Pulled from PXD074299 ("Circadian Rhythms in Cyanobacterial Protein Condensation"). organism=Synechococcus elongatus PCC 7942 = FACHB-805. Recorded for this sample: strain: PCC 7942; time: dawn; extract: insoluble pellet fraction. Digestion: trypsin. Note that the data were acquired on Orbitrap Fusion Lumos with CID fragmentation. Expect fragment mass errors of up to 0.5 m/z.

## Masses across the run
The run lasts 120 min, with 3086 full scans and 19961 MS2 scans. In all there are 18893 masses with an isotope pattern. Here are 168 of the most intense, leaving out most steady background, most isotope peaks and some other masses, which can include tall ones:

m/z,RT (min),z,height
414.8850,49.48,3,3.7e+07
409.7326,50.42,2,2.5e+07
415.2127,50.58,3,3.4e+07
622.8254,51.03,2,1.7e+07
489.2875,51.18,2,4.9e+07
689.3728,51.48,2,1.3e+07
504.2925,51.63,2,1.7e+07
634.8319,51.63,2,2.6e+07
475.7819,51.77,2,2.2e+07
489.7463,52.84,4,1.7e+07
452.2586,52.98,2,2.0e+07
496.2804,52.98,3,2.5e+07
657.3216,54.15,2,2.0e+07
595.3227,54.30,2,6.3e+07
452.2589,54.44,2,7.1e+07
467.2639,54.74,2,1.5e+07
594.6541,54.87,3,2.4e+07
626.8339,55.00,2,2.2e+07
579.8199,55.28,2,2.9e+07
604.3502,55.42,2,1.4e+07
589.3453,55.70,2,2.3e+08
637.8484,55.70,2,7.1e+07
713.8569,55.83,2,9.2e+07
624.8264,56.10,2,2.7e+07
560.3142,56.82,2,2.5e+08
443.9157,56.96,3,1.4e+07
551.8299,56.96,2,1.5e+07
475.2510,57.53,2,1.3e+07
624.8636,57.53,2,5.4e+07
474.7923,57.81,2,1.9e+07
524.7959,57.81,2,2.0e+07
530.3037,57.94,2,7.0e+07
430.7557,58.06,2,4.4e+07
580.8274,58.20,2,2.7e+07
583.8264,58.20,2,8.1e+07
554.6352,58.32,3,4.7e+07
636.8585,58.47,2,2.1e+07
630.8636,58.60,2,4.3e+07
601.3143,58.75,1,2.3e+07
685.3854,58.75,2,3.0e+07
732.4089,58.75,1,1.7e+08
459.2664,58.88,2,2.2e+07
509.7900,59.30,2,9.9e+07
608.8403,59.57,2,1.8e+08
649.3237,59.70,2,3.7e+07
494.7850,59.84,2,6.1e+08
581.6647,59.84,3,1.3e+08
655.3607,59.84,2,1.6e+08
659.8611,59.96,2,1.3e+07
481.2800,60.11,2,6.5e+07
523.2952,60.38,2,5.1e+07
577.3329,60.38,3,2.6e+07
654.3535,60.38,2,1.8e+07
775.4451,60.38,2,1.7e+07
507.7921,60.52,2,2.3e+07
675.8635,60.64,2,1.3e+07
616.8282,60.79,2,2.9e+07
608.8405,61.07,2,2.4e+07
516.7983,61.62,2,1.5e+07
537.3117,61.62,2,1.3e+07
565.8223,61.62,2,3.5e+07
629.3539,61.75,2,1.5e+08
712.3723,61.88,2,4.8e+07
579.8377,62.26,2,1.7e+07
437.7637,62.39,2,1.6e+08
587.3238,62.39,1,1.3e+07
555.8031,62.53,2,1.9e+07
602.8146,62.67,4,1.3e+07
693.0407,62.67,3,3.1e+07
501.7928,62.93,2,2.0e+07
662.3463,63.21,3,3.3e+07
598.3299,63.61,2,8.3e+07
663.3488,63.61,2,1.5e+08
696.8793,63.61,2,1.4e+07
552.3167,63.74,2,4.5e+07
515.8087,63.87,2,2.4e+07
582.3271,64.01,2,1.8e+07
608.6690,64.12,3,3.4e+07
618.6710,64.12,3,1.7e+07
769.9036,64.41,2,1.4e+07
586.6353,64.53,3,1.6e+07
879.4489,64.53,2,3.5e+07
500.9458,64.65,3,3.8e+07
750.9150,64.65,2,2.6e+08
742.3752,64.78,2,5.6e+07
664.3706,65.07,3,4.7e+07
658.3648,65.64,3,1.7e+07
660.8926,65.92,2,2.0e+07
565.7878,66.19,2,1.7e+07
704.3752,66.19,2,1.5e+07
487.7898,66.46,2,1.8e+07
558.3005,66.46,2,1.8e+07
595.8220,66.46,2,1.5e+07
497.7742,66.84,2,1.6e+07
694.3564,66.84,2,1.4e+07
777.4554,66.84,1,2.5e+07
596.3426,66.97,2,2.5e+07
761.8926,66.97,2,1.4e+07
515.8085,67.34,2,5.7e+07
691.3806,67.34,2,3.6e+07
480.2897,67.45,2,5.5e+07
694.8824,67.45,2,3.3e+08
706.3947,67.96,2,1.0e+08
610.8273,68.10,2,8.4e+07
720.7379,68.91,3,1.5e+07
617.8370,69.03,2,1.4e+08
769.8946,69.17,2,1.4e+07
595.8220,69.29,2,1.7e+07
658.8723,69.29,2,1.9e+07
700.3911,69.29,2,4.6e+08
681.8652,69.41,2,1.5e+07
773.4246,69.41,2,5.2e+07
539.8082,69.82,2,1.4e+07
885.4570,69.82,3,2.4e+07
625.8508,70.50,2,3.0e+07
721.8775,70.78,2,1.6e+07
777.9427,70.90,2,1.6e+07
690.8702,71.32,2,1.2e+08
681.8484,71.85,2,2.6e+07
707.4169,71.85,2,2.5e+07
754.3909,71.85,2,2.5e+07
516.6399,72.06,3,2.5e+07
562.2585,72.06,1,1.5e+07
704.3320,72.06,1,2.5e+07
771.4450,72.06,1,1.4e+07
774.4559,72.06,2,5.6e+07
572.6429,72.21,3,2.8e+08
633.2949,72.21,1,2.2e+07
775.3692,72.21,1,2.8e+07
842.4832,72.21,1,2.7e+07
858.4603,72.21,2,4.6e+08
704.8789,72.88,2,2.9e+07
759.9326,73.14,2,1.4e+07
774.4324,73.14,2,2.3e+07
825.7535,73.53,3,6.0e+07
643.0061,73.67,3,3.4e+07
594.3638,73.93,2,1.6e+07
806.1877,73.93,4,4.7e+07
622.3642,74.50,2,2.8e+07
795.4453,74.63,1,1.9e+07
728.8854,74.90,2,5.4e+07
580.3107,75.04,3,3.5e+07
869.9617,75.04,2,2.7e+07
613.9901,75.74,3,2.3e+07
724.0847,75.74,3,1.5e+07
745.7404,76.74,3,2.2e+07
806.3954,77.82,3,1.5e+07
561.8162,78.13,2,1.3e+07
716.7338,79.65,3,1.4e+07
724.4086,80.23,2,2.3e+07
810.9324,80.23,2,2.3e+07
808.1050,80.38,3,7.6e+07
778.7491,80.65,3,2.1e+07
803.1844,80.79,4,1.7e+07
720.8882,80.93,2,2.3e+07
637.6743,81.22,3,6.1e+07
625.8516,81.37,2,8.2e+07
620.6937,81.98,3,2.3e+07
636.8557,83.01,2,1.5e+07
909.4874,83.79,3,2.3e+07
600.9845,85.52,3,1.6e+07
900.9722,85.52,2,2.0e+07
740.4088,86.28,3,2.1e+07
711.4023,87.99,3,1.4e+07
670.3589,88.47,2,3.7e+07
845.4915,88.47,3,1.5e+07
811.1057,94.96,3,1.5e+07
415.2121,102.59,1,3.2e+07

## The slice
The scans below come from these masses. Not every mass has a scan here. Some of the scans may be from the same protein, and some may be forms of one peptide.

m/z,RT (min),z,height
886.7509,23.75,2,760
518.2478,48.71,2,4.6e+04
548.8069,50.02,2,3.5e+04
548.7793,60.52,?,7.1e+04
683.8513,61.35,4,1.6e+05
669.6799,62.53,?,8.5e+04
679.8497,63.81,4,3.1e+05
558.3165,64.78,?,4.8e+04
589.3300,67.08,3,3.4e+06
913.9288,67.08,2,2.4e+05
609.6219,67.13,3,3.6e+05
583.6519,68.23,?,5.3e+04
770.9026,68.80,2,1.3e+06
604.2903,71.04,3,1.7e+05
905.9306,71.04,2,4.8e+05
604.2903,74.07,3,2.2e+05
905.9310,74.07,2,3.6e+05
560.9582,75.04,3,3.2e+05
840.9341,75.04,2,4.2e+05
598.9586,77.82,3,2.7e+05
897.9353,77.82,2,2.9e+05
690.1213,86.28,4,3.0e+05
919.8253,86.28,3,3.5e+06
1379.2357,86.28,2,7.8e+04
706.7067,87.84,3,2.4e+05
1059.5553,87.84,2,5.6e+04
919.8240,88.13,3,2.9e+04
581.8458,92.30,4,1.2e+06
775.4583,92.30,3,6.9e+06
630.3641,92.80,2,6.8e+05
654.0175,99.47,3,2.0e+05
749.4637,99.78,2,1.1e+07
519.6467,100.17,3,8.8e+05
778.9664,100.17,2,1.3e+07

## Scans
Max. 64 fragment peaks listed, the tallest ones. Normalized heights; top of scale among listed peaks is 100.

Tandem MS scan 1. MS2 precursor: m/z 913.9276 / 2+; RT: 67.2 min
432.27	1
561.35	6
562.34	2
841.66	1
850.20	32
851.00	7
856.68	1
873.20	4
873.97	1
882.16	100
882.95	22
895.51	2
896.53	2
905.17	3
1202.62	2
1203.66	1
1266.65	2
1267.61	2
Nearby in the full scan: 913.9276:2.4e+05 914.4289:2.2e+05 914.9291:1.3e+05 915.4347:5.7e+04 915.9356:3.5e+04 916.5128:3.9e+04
Possible peptides:
1) (tmt)-M(ox)STYLM(ox)YDEGLSR - very likely
From: Glycogen synthase (glgA, Q935Y7)
Explained peaks: y4 = 432.27; y5 = 561.35; y5+i = 562.34; precursor-18^2 = 905.17; b8 = 1266.65; b8+i = 1267.61

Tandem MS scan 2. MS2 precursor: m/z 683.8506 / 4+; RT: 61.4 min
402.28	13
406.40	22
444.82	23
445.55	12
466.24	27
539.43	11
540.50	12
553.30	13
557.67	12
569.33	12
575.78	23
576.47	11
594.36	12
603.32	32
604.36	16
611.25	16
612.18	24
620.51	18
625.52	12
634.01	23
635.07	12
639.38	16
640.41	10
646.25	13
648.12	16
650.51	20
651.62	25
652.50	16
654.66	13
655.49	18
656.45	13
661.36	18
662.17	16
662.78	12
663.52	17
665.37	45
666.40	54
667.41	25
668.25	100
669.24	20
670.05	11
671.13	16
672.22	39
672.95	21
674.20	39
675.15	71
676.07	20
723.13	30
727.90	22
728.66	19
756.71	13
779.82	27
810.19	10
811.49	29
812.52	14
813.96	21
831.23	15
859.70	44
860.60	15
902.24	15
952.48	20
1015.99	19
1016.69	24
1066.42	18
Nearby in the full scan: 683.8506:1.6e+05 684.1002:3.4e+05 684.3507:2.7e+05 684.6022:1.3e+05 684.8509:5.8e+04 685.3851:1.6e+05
Possible peptides:
1) (tmt)-TAEK(tmt)PESQDLC(cam)LAEVHGSM(ox)R - near certain
From: tRNA-specific 2-thiouridylase MnmA (mnmA, Q31N30)
Explained peaks: b2 = 402.28; b4^2 = 444.82; y4 = 466.24; y5 = 603.32; y5+i = 604.36; b8^2 = 665.37; b9^2 = 723.13; y14^2 = 810.19; y7 = 831.23; b11^2 = 859.70; y8 = 902.24; b14^2 = 1015.99

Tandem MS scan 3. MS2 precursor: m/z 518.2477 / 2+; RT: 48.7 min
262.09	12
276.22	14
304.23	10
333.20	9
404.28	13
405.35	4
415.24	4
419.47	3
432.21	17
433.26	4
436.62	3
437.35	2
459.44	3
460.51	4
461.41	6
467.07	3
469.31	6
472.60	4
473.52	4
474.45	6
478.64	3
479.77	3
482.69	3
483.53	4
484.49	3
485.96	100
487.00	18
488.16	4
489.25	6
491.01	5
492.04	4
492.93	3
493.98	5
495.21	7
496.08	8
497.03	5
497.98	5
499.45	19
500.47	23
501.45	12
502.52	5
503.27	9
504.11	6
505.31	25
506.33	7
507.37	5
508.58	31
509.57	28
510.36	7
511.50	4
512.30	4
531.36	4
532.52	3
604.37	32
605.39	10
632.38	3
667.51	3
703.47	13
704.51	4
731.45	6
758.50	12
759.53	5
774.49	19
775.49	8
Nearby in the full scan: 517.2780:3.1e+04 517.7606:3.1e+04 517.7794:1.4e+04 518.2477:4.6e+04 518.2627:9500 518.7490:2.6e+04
Possible peptides:
1) NM(ox)AVVTGGDR - near certain
From: DRTGG domain-containing protein (Synpcc7942_0863, Q31PX6)
Explained peaks: b2 = 262.09; b3 = 333.20; y4 = 404.28; y4+i = 405.35; b4-17 = 415.24; b4 = 432.21; b4+i = 433.26; y5 = 505.31; y5+i = 506.33; b5 = 531.36; y6 = 604.37; y6+i = 605.39; b6 = 632.38; y7 = 703.47; y7+i = 704.51; y8 = 774.49; y8+i = 775.49

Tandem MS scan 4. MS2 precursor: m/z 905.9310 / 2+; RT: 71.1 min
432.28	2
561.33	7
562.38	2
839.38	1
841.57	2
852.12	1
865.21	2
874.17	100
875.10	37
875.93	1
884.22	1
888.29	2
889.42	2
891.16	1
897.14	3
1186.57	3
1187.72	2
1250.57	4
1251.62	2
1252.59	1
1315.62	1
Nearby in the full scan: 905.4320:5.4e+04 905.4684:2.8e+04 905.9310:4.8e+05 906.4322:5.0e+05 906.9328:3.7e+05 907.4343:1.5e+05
Against scan 1, this peptide measures about 15.99 Da lighter. Recurring here: scan 1's y4 and y5. Moved by the same mass: scan 1's b8 to 1250.57.
Possible peptides:
1) (tmt)-M(ox)STYLMYDEGLSR - very likely
2) (tmt)-MSTYLM(ox)YDEGLSR - long shot
These differ only in where the modification sits.
From: Glycogen synthase (glgA, Q935Y7)
Explained peaks under the best match: y4 = 432.28; y5 = 561.33; y5+i = 562.38; precursor-18^2 = 897.14; b8 = 1250.57; b8+i = 1251.62

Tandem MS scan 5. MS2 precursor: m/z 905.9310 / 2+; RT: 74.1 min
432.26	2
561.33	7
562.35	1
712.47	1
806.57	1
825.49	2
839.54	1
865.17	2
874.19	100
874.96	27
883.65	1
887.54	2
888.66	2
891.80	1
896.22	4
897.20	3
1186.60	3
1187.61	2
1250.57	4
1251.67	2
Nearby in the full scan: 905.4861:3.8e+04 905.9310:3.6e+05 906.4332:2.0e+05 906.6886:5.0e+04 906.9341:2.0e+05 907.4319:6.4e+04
The same precursor as scan 4, but 3 min later. A modification may sit on another residue here, which would move the fragments between the two sites. Shared peaks include scan 4's b8, y4 and y5.
Possible peptides:
1) (tmt)-MSTYLM(ox)YDEGLSR - very likely
From: Glycogen synthase (glgA, Q935Y7)
Explained peaks: y4 = 432.26; y5 = 561.33; y5+i = 562.35; b5 = 825.49; b8 = 1250.57; b8+i = 1251.67

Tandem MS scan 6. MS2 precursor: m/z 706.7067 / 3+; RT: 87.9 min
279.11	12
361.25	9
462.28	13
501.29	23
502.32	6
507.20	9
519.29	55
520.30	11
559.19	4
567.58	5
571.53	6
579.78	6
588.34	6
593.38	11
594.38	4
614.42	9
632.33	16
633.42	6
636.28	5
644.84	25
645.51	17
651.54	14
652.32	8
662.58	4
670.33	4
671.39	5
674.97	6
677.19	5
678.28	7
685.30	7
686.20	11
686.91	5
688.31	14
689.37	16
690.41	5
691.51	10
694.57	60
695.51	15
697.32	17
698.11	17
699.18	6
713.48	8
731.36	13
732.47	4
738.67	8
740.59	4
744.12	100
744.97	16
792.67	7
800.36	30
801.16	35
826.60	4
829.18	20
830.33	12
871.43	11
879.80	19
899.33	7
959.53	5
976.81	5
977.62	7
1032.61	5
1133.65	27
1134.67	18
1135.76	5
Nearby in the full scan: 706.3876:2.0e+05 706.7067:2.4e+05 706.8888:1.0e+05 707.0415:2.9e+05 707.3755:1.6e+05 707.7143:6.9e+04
Possible peptides:
1) (tmt)-FLSYSDAQFVVLGTGER - near certain
From: Glycogen synthase (glgA, Q935Y7)
Explained peaks: y3 = 361.25; y4 or a2 = 462.28; y5-18 = 501.29; y5 = 519.29; y5+i = 520.30; b8^2 = 571.53; y11-18^2 = 579.78; y6-18 = 614.42; y6 = 632.33; y6+i = 633.42; b9^2 = 644.84; b10-18^2 = 685.30; b10^2 = 694.57; y7-18 = 713.48; y7 = 731.36; y7+i = 732.47; b11^2 = 744.12; b12^2 = 800.36; b13^2 = 829.18; y16^2 = 871.43; b14^2 = 879.80; y9-18 = 959.53; y9 = 977.62

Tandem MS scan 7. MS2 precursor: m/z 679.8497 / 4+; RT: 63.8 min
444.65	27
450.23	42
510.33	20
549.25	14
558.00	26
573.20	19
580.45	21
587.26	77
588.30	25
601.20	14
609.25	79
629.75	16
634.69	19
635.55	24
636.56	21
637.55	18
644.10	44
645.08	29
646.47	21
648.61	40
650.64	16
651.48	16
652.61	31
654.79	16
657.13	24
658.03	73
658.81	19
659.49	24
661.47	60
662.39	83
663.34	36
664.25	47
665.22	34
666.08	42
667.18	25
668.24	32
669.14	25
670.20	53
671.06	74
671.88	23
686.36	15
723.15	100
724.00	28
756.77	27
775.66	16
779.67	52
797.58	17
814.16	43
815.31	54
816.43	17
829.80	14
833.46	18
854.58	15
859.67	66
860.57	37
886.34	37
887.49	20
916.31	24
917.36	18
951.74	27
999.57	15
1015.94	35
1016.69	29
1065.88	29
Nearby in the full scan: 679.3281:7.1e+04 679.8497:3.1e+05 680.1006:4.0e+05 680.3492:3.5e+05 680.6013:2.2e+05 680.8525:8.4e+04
Relative to scan 2, the neutral mass is about 16.00 Da lighter. The peaks in common include that scan's b9^2, b11^2 and b14^2. Shifted by that mass: that scan's y4 to 450.23, y5 to 587.26, y7 to 815.31, y8 to 886.34.
Possible peptides:
1) (tmt)-TAEK(tmt)PESQDLC(cam)LAEVHGSMR - near certain
From: tRNA-specific 2-thiouridylase MnmA (mnmA, Q31N30)
Explained peaks: y4 = 450.23; b6^2 = 558.00; y10^2 = 580.45; y5 = 587.26; y5+i = 588.30; y6 = 686.36; b9^2 = 723.15; b10^2 = 779.67; y7 = 815.31; y7+i = 816.43; b11^2 = 859.67; y8 = 886.34; y8+i = 887.49; b12^2 = 916.31; b13^2 = 951.74; y9 = 999.57; b14^2 = 1015.94; b15^2 = 1065.88

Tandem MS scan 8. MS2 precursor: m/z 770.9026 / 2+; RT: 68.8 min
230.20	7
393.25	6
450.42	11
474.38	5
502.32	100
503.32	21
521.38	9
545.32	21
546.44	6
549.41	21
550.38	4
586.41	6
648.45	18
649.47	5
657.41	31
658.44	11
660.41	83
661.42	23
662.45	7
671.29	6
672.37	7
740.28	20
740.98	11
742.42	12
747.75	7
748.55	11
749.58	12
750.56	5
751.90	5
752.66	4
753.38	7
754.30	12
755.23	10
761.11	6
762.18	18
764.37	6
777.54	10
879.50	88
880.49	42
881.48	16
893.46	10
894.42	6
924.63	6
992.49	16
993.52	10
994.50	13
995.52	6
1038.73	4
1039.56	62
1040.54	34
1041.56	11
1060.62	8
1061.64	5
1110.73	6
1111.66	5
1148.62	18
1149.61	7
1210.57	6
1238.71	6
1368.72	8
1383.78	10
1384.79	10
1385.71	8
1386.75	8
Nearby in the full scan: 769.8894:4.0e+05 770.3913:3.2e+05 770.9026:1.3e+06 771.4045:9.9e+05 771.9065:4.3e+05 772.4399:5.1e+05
Possible peptides:
1) (tmt)-YGVVEFDAQQR - near certain
From: Glucose-1-phosphate thymidylyltransferase (Synpcc7942_2101, Q31LD8)
Explained peaks: b1 = 393.25; b2 = 450.42; y4 = 502.32; y4+i = 503.32; a3 = 521.38; b3 = 549.41; b3+i = 550.38; b4 = 648.45; b4+i = 649.47; precursor-18^2 = 762.18; y6 = 764.37; b5 = 777.54; y7 = 893.46; y7+i = 894.42; b6 = 924.63; y8 = 992.49; y8+i = 993.52; b7 = 1039.56; b7+i = 1040.54; b8 = 1110.73; b8+i = 1111.66; y10 = 1148.62; y10+i = 1149.61; b9 = 1238.71

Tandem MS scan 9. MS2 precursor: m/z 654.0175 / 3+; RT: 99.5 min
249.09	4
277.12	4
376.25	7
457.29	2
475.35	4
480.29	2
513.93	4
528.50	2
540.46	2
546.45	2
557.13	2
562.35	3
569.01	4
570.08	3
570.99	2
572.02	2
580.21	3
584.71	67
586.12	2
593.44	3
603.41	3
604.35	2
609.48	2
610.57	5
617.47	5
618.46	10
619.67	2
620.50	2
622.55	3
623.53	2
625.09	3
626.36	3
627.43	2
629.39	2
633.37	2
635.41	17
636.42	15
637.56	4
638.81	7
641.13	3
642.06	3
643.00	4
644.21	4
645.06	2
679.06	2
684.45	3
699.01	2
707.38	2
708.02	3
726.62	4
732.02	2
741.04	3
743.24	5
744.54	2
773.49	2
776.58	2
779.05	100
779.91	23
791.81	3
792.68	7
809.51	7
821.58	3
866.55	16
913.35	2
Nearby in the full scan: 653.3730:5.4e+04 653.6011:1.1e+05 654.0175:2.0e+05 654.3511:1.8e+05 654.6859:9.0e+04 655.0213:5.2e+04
Possible peptides:
1) (tmt)-N(deam)GYGQYLLDLLHNPL - likely
From: Glucose-1-phosphate thymidylyltransferase (Synpcc7942_2101, Q31LD8), if the peptide is right
Explained peaks: y5 = 593.44; y7 = 821.58; b13^2 = 866.55

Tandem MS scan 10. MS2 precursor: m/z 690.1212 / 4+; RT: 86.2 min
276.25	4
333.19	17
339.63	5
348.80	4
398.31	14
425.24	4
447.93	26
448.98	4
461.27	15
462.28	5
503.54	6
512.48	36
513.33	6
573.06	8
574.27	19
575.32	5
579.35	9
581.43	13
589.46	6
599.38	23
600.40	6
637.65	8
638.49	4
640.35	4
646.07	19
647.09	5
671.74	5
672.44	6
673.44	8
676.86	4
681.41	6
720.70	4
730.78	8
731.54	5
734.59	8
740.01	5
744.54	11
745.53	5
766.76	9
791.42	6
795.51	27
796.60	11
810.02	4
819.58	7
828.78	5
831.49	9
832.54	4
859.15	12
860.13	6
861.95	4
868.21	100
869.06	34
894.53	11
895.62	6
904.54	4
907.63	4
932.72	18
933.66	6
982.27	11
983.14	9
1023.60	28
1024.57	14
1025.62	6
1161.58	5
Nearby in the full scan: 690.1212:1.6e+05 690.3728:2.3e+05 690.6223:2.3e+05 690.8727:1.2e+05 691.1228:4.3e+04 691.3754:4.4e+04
Possible peptides:
1) (tmt)-QGPSPVVEPGITSGDYLSGLLQGTR - near certain
From: Glucose-6-phosphate isomerase (pgi, Q31LL0)
Explained peaks: y2 = 276.25; y3 = 333.19; b2-17 or b6^2 = 398.31; b7^2 = 447.93; y4 = 461.27; y4+i = 462.28; b3 or b8^2 = 512.48; y5 = 574.27; y5+i = 575.32; b4-18 = 581.43; b4 = 599.38; b4+i = 600.40; y12^2 = 640.35; b11^2 = 646.07; y14^2 = 734.59; b13^2 = 740.01; y7 = 744.54; y7+i = 745.53; b6 = 795.51; b6+i = 796.60; y16^2 = 819.58; y8 = 831.49; y8+i = 832.54; y17-18^2 = 859.15; y17^2 = 868.21; b7 = 894.53; b7+i = 895.62; b16^2 = 907.63; y18^2 = 932.72; y19^2 = 982.27; b8 = 1023.60; b8+i = 1024.57

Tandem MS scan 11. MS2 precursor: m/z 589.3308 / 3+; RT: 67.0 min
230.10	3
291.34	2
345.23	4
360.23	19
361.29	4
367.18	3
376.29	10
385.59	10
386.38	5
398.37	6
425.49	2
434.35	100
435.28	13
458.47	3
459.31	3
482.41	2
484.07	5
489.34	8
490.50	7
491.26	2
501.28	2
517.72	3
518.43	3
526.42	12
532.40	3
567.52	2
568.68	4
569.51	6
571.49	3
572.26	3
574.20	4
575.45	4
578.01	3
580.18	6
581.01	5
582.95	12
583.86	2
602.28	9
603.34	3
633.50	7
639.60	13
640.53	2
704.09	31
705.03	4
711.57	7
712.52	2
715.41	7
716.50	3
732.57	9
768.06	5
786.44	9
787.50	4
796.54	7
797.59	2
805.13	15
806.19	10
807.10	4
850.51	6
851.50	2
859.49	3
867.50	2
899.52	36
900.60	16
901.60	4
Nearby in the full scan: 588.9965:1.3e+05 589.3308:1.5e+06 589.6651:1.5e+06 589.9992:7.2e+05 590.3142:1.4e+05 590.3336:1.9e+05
Possible peptides:
1) (tmt)-DRPPGDIALIEGAGR - near certain
From: DRTGG domain-containing protein (Synpcc7942_0863, Q31PX6)
Explained peaks: b1 = 345.23; y4 = 360.23; y4+i = 361.29; b6^2 = 434.35; b2 = 501.28; b8^2 = 526.42; b9^2 = 582.95; y6 = 602.28; y6+i = 603.34; b10^2 = 639.60; b11^2 = 704.09; y7 = 715.41; y7+i = 716.50; b12^2 = 732.57; y8 = 786.44; y8+i = 787.50; b6 = 867.50; y9 = 899.52; y9+i = 900.60

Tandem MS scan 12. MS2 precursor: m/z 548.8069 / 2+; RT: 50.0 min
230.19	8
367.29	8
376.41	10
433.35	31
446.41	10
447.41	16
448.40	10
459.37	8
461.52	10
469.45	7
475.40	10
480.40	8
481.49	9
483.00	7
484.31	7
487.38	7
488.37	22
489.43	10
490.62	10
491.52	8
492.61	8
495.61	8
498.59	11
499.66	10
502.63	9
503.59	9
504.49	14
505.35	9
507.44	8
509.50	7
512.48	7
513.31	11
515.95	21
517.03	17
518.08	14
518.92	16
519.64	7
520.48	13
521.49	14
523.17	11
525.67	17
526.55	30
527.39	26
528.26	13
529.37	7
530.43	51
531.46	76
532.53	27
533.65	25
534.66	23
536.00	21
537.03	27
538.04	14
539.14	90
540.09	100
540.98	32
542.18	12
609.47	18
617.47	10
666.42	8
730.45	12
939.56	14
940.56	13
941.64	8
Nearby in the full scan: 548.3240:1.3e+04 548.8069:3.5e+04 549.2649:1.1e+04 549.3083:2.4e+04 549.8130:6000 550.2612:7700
Possible peptides:
1) (tmt)-HLEANQR - very likely
From: Glucose-6-phosphate isomerase (pgi, Q31LL0)
Explained peaks: b1 = 367.29; b2 = 480.40; y4 = 488.37; precursor-18^2 = 540.09; b3 = 609.47; y5 = 617.47; y6 = 730.45

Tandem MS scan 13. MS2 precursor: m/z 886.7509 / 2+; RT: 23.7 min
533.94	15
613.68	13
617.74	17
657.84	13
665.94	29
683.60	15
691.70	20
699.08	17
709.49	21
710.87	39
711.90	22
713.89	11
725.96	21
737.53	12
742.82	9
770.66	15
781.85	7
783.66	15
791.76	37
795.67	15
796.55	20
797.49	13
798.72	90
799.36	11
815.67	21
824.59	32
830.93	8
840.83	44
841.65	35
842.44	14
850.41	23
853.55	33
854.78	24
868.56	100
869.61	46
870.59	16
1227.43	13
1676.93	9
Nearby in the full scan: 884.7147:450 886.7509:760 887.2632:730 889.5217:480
Possible peptides: unknown

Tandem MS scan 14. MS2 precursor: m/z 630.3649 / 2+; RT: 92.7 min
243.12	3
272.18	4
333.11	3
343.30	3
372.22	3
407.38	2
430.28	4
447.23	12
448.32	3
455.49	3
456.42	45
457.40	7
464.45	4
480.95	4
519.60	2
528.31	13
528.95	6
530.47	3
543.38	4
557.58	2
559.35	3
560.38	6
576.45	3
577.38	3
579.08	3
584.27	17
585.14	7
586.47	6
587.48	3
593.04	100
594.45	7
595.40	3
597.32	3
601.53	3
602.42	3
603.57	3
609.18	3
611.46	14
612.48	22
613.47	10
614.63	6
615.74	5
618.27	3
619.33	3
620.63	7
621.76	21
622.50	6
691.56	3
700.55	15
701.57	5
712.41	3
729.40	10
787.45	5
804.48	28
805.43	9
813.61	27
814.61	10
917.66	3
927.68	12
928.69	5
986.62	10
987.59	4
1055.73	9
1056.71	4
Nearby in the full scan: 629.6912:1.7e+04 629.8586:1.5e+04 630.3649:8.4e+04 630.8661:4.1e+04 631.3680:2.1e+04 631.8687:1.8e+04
Possible peptides:
1) (tmt)-LLPFLNQEG - near certain
From: Small ribosomal subunit protein bS18 (rpsR, Q31P66)
Explained peaks: b1 = 343.30; y4-17 = 430.28; y4 = 447.23; y4+i = 448.32; b2 = 456.42; b2+i = 457.40; y5-17 = 543.38; y5 = 560.38; precursor-18^2 = 621.76; b4 = 700.55; b4+i = 701.57; y7-17 = 787.45; y7 = 804.48; y7+i = 805.43; b5 = 813.61; b5+i = 814.61; y8 = 917.66; b6 = 927.68; b6+i = 928.69; b7 = 1055.73; b7+i = 1056.71

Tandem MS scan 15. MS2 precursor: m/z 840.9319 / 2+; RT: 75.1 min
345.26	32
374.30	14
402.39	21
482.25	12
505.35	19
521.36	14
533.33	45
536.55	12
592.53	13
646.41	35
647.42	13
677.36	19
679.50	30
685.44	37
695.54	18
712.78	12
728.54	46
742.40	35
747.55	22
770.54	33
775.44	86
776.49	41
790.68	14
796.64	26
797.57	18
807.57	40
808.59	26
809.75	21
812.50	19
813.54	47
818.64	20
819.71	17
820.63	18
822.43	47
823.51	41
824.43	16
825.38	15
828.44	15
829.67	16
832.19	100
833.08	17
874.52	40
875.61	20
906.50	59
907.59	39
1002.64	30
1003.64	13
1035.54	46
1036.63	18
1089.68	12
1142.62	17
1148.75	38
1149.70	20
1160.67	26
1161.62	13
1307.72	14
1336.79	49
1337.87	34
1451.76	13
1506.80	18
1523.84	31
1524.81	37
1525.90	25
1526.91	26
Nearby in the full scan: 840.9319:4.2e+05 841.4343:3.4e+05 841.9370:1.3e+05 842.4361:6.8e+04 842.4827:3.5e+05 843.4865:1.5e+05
Possible peptides:
1) (tmt)-N(deam)GMLEVQSAFAQR - near certain
From: Glucose-6-phosphate isomerase (pgi, Q31LL0)
Explained peaks: b1 = 345.26; y3 or a2 = 374.30; b2 = 402.39; a3 = 505.35; y4 = 521.36; b3 = 533.33; y5 = 592.53; b4 = 646.41; b4+i = 647.42; y6 = 679.50; b5 = 775.44; b5+i = 776.49; y7 = 807.57; y7+i = 808.59; precursor-18^2 = 832.19; b6 = 874.52; b6+i = 875.61; y8 = 906.50; y8+i = 907.59; b7 = 1002.64; b7+i = 1003.64; y9 = 1035.54; y9+i = 1036.63; b8 = 1089.68; b9-18 = 1142.62; y10 = 1148.75; y10+i = 1149.70; b9 = 1160.67; b9+i = 1161.62; b10 = 1307.72; y12 = 1336.79; y12+i = 1337.87; b12 = 1506.80

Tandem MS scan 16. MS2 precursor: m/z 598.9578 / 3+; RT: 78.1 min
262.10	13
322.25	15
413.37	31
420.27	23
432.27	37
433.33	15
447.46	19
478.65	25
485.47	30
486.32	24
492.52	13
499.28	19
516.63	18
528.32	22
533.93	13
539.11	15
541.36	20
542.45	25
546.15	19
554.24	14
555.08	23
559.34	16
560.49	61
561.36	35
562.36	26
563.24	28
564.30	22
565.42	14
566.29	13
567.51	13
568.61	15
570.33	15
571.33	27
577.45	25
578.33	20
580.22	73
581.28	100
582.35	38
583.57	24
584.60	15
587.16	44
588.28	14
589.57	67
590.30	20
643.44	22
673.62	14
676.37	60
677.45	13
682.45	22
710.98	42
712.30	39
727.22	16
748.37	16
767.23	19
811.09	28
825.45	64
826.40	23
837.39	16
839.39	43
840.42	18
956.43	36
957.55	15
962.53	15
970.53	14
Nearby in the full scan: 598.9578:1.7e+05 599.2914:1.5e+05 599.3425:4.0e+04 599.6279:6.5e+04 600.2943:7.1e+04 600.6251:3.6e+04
Against scan 5, this peptide measures about 16.00 Da lighter. The peaks in common include that scan's b5, y4 and y5.
Possible peptides:
1) (tmt)-MSTYLMYDEGLSR - near certain
From: Glycogen synthase (glgA, Q935Y7)
Explained peaks: y2 = 262.10; a2 or y7^2 = 420.27; y4 = 432.27; y4+i = 433.33; b6^2 = 478.65; y9^2 = 542.45; b7^2 = 560.49; y5 = 561.36; y6 = 676.37; y6+i = 677.45; b9^2 = 682.45; b10^2 = 710.98; b4 = 712.30; b12^2 = 811.09; b5 = 825.45; b5+i = 826.40; y7 = 839.39; y7+i = 840.42; b6 = 956.43; b6+i = 957.55; y8 = 970.53

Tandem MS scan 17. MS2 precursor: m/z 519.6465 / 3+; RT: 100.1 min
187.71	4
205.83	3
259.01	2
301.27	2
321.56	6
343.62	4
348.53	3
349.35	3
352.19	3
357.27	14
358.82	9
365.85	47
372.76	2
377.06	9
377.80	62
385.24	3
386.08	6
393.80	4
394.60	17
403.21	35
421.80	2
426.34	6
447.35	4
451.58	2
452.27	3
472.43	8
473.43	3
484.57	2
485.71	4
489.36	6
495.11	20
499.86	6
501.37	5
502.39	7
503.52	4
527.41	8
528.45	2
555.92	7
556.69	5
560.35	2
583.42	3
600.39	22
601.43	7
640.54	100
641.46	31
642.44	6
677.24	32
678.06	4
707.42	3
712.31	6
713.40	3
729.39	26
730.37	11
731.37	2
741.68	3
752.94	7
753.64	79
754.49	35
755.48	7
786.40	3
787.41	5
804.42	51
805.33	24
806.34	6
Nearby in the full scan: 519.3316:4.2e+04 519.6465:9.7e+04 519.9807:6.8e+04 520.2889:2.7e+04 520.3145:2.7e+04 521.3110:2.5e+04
Relative to scan 14, this peptide measures about 297.20 Da heavier. Shared peaks include that scan's y4, y5 and y7. Moved by the same mass: that scan's b1 to 640.54 (b4 here), b2 to 753.64 (b5 here).
Possible peptides:
1) (tmt)-ILALLPFLNQEG - near certain
From: Small ribosomal subunit protein bS18 (rpsR, Q31P66)
Explained peaks: y4 = 447.35; b3 = 527.41; b3+i = 528.45; y5 = 560.35; b4 = 640.54; b4+i = 641.46; b10^2 = 677.24; y6 = 707.42; b5 = 753.64; b5+i = 754.49; y7 = 804.42; y7+i = 805.33

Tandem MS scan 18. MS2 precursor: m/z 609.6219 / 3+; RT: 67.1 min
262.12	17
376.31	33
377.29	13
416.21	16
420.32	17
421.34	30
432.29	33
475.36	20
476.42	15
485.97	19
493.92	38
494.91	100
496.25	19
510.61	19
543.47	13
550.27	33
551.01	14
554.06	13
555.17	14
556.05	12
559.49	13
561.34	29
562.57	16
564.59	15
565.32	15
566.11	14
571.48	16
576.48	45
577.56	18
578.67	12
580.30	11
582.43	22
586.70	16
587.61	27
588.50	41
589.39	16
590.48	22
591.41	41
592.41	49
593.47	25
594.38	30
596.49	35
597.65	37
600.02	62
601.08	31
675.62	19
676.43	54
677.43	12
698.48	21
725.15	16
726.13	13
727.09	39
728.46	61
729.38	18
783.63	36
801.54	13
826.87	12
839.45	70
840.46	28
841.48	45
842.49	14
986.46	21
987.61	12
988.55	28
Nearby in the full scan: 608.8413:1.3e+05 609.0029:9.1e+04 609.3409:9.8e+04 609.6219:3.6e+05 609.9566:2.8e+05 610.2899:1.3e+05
Relative to scan 5, the neutral mass is about 16.00 Da heavier. Recurring here: that scan's y4 and y5. Moved by the same mass: scan 5's b5 to 841.48.
Possible peptides:
1) (tmt)-M(ox)STYLM(ox)YDEGLSR - near certain
From: Glycogen synthase (glgA, Q935Y7)
Explained peaks: y2 = 262.12; y7^2 = 420.32; y4 = 432.29; b6-18^2 = 485.97; y8^2 = 493.92; b6^2 = 494.91; y9^2 = 550.27; y5 = 561.34; b3 = 565.32; b7^2 = 576.48; y6 = 676.43; y6+i = 677.43; b9^2 = 698.48; b10^2 = 727.09; b4 = 728.46; b4+i = 729.38; b11^2 = 783.63; b12^2 = 826.87; y7 = 839.45; y7+i = 840.46; b5 = 841.48; b5+i = 842.49; y8 = 986.46; y8+i = 987.61; b6 = 988.55

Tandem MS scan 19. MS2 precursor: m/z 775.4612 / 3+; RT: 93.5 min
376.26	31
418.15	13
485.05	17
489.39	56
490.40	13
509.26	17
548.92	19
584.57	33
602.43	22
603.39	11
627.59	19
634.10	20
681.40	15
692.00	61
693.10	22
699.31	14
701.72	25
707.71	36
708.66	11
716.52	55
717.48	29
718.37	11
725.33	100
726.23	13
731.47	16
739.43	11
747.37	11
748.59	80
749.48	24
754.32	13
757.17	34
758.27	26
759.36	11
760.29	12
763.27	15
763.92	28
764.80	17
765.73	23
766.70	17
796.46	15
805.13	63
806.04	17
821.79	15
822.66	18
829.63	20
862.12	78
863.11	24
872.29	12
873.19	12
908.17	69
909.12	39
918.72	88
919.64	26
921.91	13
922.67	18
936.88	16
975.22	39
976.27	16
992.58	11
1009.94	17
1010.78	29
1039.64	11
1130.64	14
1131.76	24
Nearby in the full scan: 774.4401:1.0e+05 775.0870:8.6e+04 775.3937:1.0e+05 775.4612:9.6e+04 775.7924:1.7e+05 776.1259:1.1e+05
Possible peptides:
1) (tmt)-RVPEEQGVEELINLIK(tmt) - near certain
From: 4-hydroxy-3-methylbut-2-en-1-yl diphosphate synthase (ferredoxin) (ispG, Q31QC4)
Explained peaks: y1 = 376.26; y2 = 489.39; y2+i = 490.40; y3-18 = 584.57; y3 = 602.43; y3+i = 603.39; b9^2 = 627.59; b10^2 = 692.00; y4 = 716.52; y4+i = 717.48; b11^2 = 748.59; b12^2 = 805.13; y5 = 829.63; b13^2 = 862.12; y13^2 = 872.29; b14^2 = 918.72; b15^2 = 975.22

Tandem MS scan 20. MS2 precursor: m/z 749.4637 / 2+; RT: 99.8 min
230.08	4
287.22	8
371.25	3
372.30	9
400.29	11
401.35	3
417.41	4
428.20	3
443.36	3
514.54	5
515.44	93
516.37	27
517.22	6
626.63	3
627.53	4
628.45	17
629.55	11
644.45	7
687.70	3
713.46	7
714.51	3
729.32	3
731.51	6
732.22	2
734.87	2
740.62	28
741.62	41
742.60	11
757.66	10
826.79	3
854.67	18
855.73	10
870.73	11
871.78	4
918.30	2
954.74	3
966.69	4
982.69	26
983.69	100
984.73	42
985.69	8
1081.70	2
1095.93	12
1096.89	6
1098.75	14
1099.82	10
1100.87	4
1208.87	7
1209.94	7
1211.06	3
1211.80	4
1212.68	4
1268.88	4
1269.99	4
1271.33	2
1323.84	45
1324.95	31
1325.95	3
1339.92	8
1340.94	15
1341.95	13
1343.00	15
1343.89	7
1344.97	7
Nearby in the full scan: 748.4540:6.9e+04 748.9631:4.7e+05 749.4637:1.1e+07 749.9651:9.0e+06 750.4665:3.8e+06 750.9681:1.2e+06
Possible peptides:
1) (tmt)-GIDLLLQILDR - near certain
From: Glycogen synthase (glgA, Q935Y7)
Explained peaks: b1 = 287.22; a2 = 372.30; b2 = 400.29; b2+i = 401.35; b3 = 515.44; y4 = 516.37; y4+i = 517.22; y5-17 = 627.53; b4 = 628.45; y5 = 644.45; precursor-18^2 = 740.62; b5 = 741.62; b5+i = 742.60; y6 = 757.66; b6 = 854.67; b6+i = 855.73; y7 = 870.73; y7+i = 871.78; a7 = 954.74; y8-17 = 966.69; b7 = 982.69; y8 = 983.69; y8+i = 984.73; y9-17 = 1081.70; b8 = 1095.93; b8+i = 1096.89; y9 = 1098.75; y9+i = 1099.82; b9 = 1208.87; y10 = 1211.80; y10+i = 1212.68; b10 = 1323.84; b10+i = 1324.95

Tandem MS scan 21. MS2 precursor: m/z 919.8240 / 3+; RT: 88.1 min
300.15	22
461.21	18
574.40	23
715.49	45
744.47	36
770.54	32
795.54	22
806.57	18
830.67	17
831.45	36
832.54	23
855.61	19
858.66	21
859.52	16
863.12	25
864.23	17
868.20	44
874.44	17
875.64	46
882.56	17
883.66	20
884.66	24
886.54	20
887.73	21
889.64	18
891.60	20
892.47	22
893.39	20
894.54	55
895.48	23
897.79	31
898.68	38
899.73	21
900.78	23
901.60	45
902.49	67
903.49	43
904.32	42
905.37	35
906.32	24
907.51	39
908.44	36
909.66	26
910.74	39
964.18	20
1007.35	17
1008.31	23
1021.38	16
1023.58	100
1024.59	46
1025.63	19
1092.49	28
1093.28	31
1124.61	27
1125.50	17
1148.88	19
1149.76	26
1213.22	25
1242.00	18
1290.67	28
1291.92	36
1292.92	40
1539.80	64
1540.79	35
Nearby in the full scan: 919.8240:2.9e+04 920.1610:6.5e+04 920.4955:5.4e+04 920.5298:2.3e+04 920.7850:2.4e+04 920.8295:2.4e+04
Same neutral mass as scan 10, in a different charge state, but 2 min later. The peaks in common include that scan's b7, b8, b16^2, y4, y5, y7, y8 and y17^2.
Possible peptides:
1) (tmt)-QGPSPVVEPGITSGDYLSGLLQGTR - very likely
From: Glucose-6-phosphate isomerase (pgi, Q31LL0)
Explained peaks: y4 = 461.21; y5 = 574.40; y7 = 744.47; b6 = 795.54; y8 = 831.45; y8+i = 832.54; y17^2 = 868.20; b7 = 894.54; b7+i = 895.48; b16-18^2 = 898.68; b16^2 = 907.51; b17^2 = 964.18; b18^2 = 1007.35; b8 = 1023.58; b8+i = 1024.59; b20^2 or a9 = 1092.49; b22^2 = 1213.22; b23^2 = 1242.00; b11 = 1290.67

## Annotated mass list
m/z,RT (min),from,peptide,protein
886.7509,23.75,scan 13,unknown,-
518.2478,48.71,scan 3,NM(ox)AVVTGGDR,DRTGG domain-containing protein (Q31PX6)
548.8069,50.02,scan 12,(tmt)-HLEANQR,pgi
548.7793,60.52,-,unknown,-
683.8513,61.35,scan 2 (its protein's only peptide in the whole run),(tmt)-TAEK(tmt)PESQDLC(cam)LAEVHGSM(ox)R,mnmA (rests on one peptide)
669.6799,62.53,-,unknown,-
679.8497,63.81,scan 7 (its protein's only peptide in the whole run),(tmt)-TAEK(tmt)PESQDLC(cam)LAEVHGSMR,mnmA (rests on one peptide)
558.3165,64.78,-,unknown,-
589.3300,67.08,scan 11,(tmt)-DRPPGDIALIEGAGR,DRTGG domain-containing protein (Q31PX6)
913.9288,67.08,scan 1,(tmt)-M(ox)STYLM(ox)YDEGLSR,glgA
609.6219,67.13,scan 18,(tmt)-M(ox)STYLM(ox)YDEGLSR,glgA
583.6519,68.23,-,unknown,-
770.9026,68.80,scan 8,(tmt)-YGVVEFDAQQR,Glucose-1-phosphate thymidylyltransferase (Q31LD8)
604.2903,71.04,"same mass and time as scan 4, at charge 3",(tmt)-M(ox)STYLMYDEGLSR (site uncertain),glgA
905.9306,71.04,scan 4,(tmt)-M(ox)STYLMYDEGLSR (site uncertain),glgA
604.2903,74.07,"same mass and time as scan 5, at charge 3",(tmt)-MSTYLM(ox)YDEGLSR,glgA
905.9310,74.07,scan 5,(tmt)-MSTYLM(ox)YDEGLSR,glgA
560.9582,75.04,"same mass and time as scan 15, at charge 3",(tmt)-N(deam)GMLEVQSAFAQR,pgi
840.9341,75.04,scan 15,(tmt)-N(deam)GMLEVQSAFAQR,pgi
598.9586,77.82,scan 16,(tmt)-MSTYLMYDEGLSR,glgA
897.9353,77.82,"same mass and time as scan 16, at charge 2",(tmt)-MSTYLMYDEGLSR,glgA
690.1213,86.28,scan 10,(tmt)-QGPSPVVEPGITSGDYLSGLLQGTR,pgi
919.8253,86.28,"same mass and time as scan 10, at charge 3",(tmt)-QGPSPVVEPGITSGDYLSGLLQGTR,pgi
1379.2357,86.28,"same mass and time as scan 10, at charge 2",(tmt)-QGPSPVVEPGITSGDYLSGLLQGTR,pgi
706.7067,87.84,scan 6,(tmt)-FLSYSDAQFVVLGTGER,glgA
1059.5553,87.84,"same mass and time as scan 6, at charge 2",(tmt)-FLSYSDAQFVVLGTGER,glgA
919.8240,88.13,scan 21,(tmt)-QGPSPVVEPGITSGDYLSGLLQGTR,pgi
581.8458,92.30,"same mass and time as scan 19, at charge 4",(tmt)-RVPEEQGVEELINLIK(tmt),ispG
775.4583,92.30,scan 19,(tmt)-RVPEEQGVEELINLIK(tmt),ispG
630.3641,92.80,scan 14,(tmt)-LLPFLNQEG,rpsR
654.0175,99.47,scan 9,(tmt)-N(deam)GYGQYLLDLLHNPL (uncertain),"Glucose-1-phosphate thymidylyltransferase (Q31LD8), if the peptide is right"
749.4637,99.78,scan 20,(tmt)-GIDLLLQILDR,glgA
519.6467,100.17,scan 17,(tmt)-ILALLPFLNQEG,rpsR
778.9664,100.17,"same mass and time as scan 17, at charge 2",(tmt)-ILALLPFLNQEG,rpsR

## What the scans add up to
- Scans 1, 4, 5, 6, 16, 18 and 20: 3 peptides of Glycogen synthase (glgA, Q935Y7). These scans cover residues 286-313 and 330-342 of its 465 residues.
- Scans 3 and 11: 2 peptides of DRTGG domain-containing protein (Synpcc7942_0863, Q31PX6). These scans cover residues 136-150 and 288-297 of its 393 residues.
- Scans 10, 12, 15 and 21: 3 peptides of Glucose-6-phosphate isomerase (pgi, Q31LL0). These scans cover residues 186-198, 376-400 and 502-508 of its 528 residues.
- Scans 14 and 17: 2 peptides of Small ribosomal subunit protein bS18 (rpsR, Q31P66). These scans cover residues 60-71 of its 71 residues.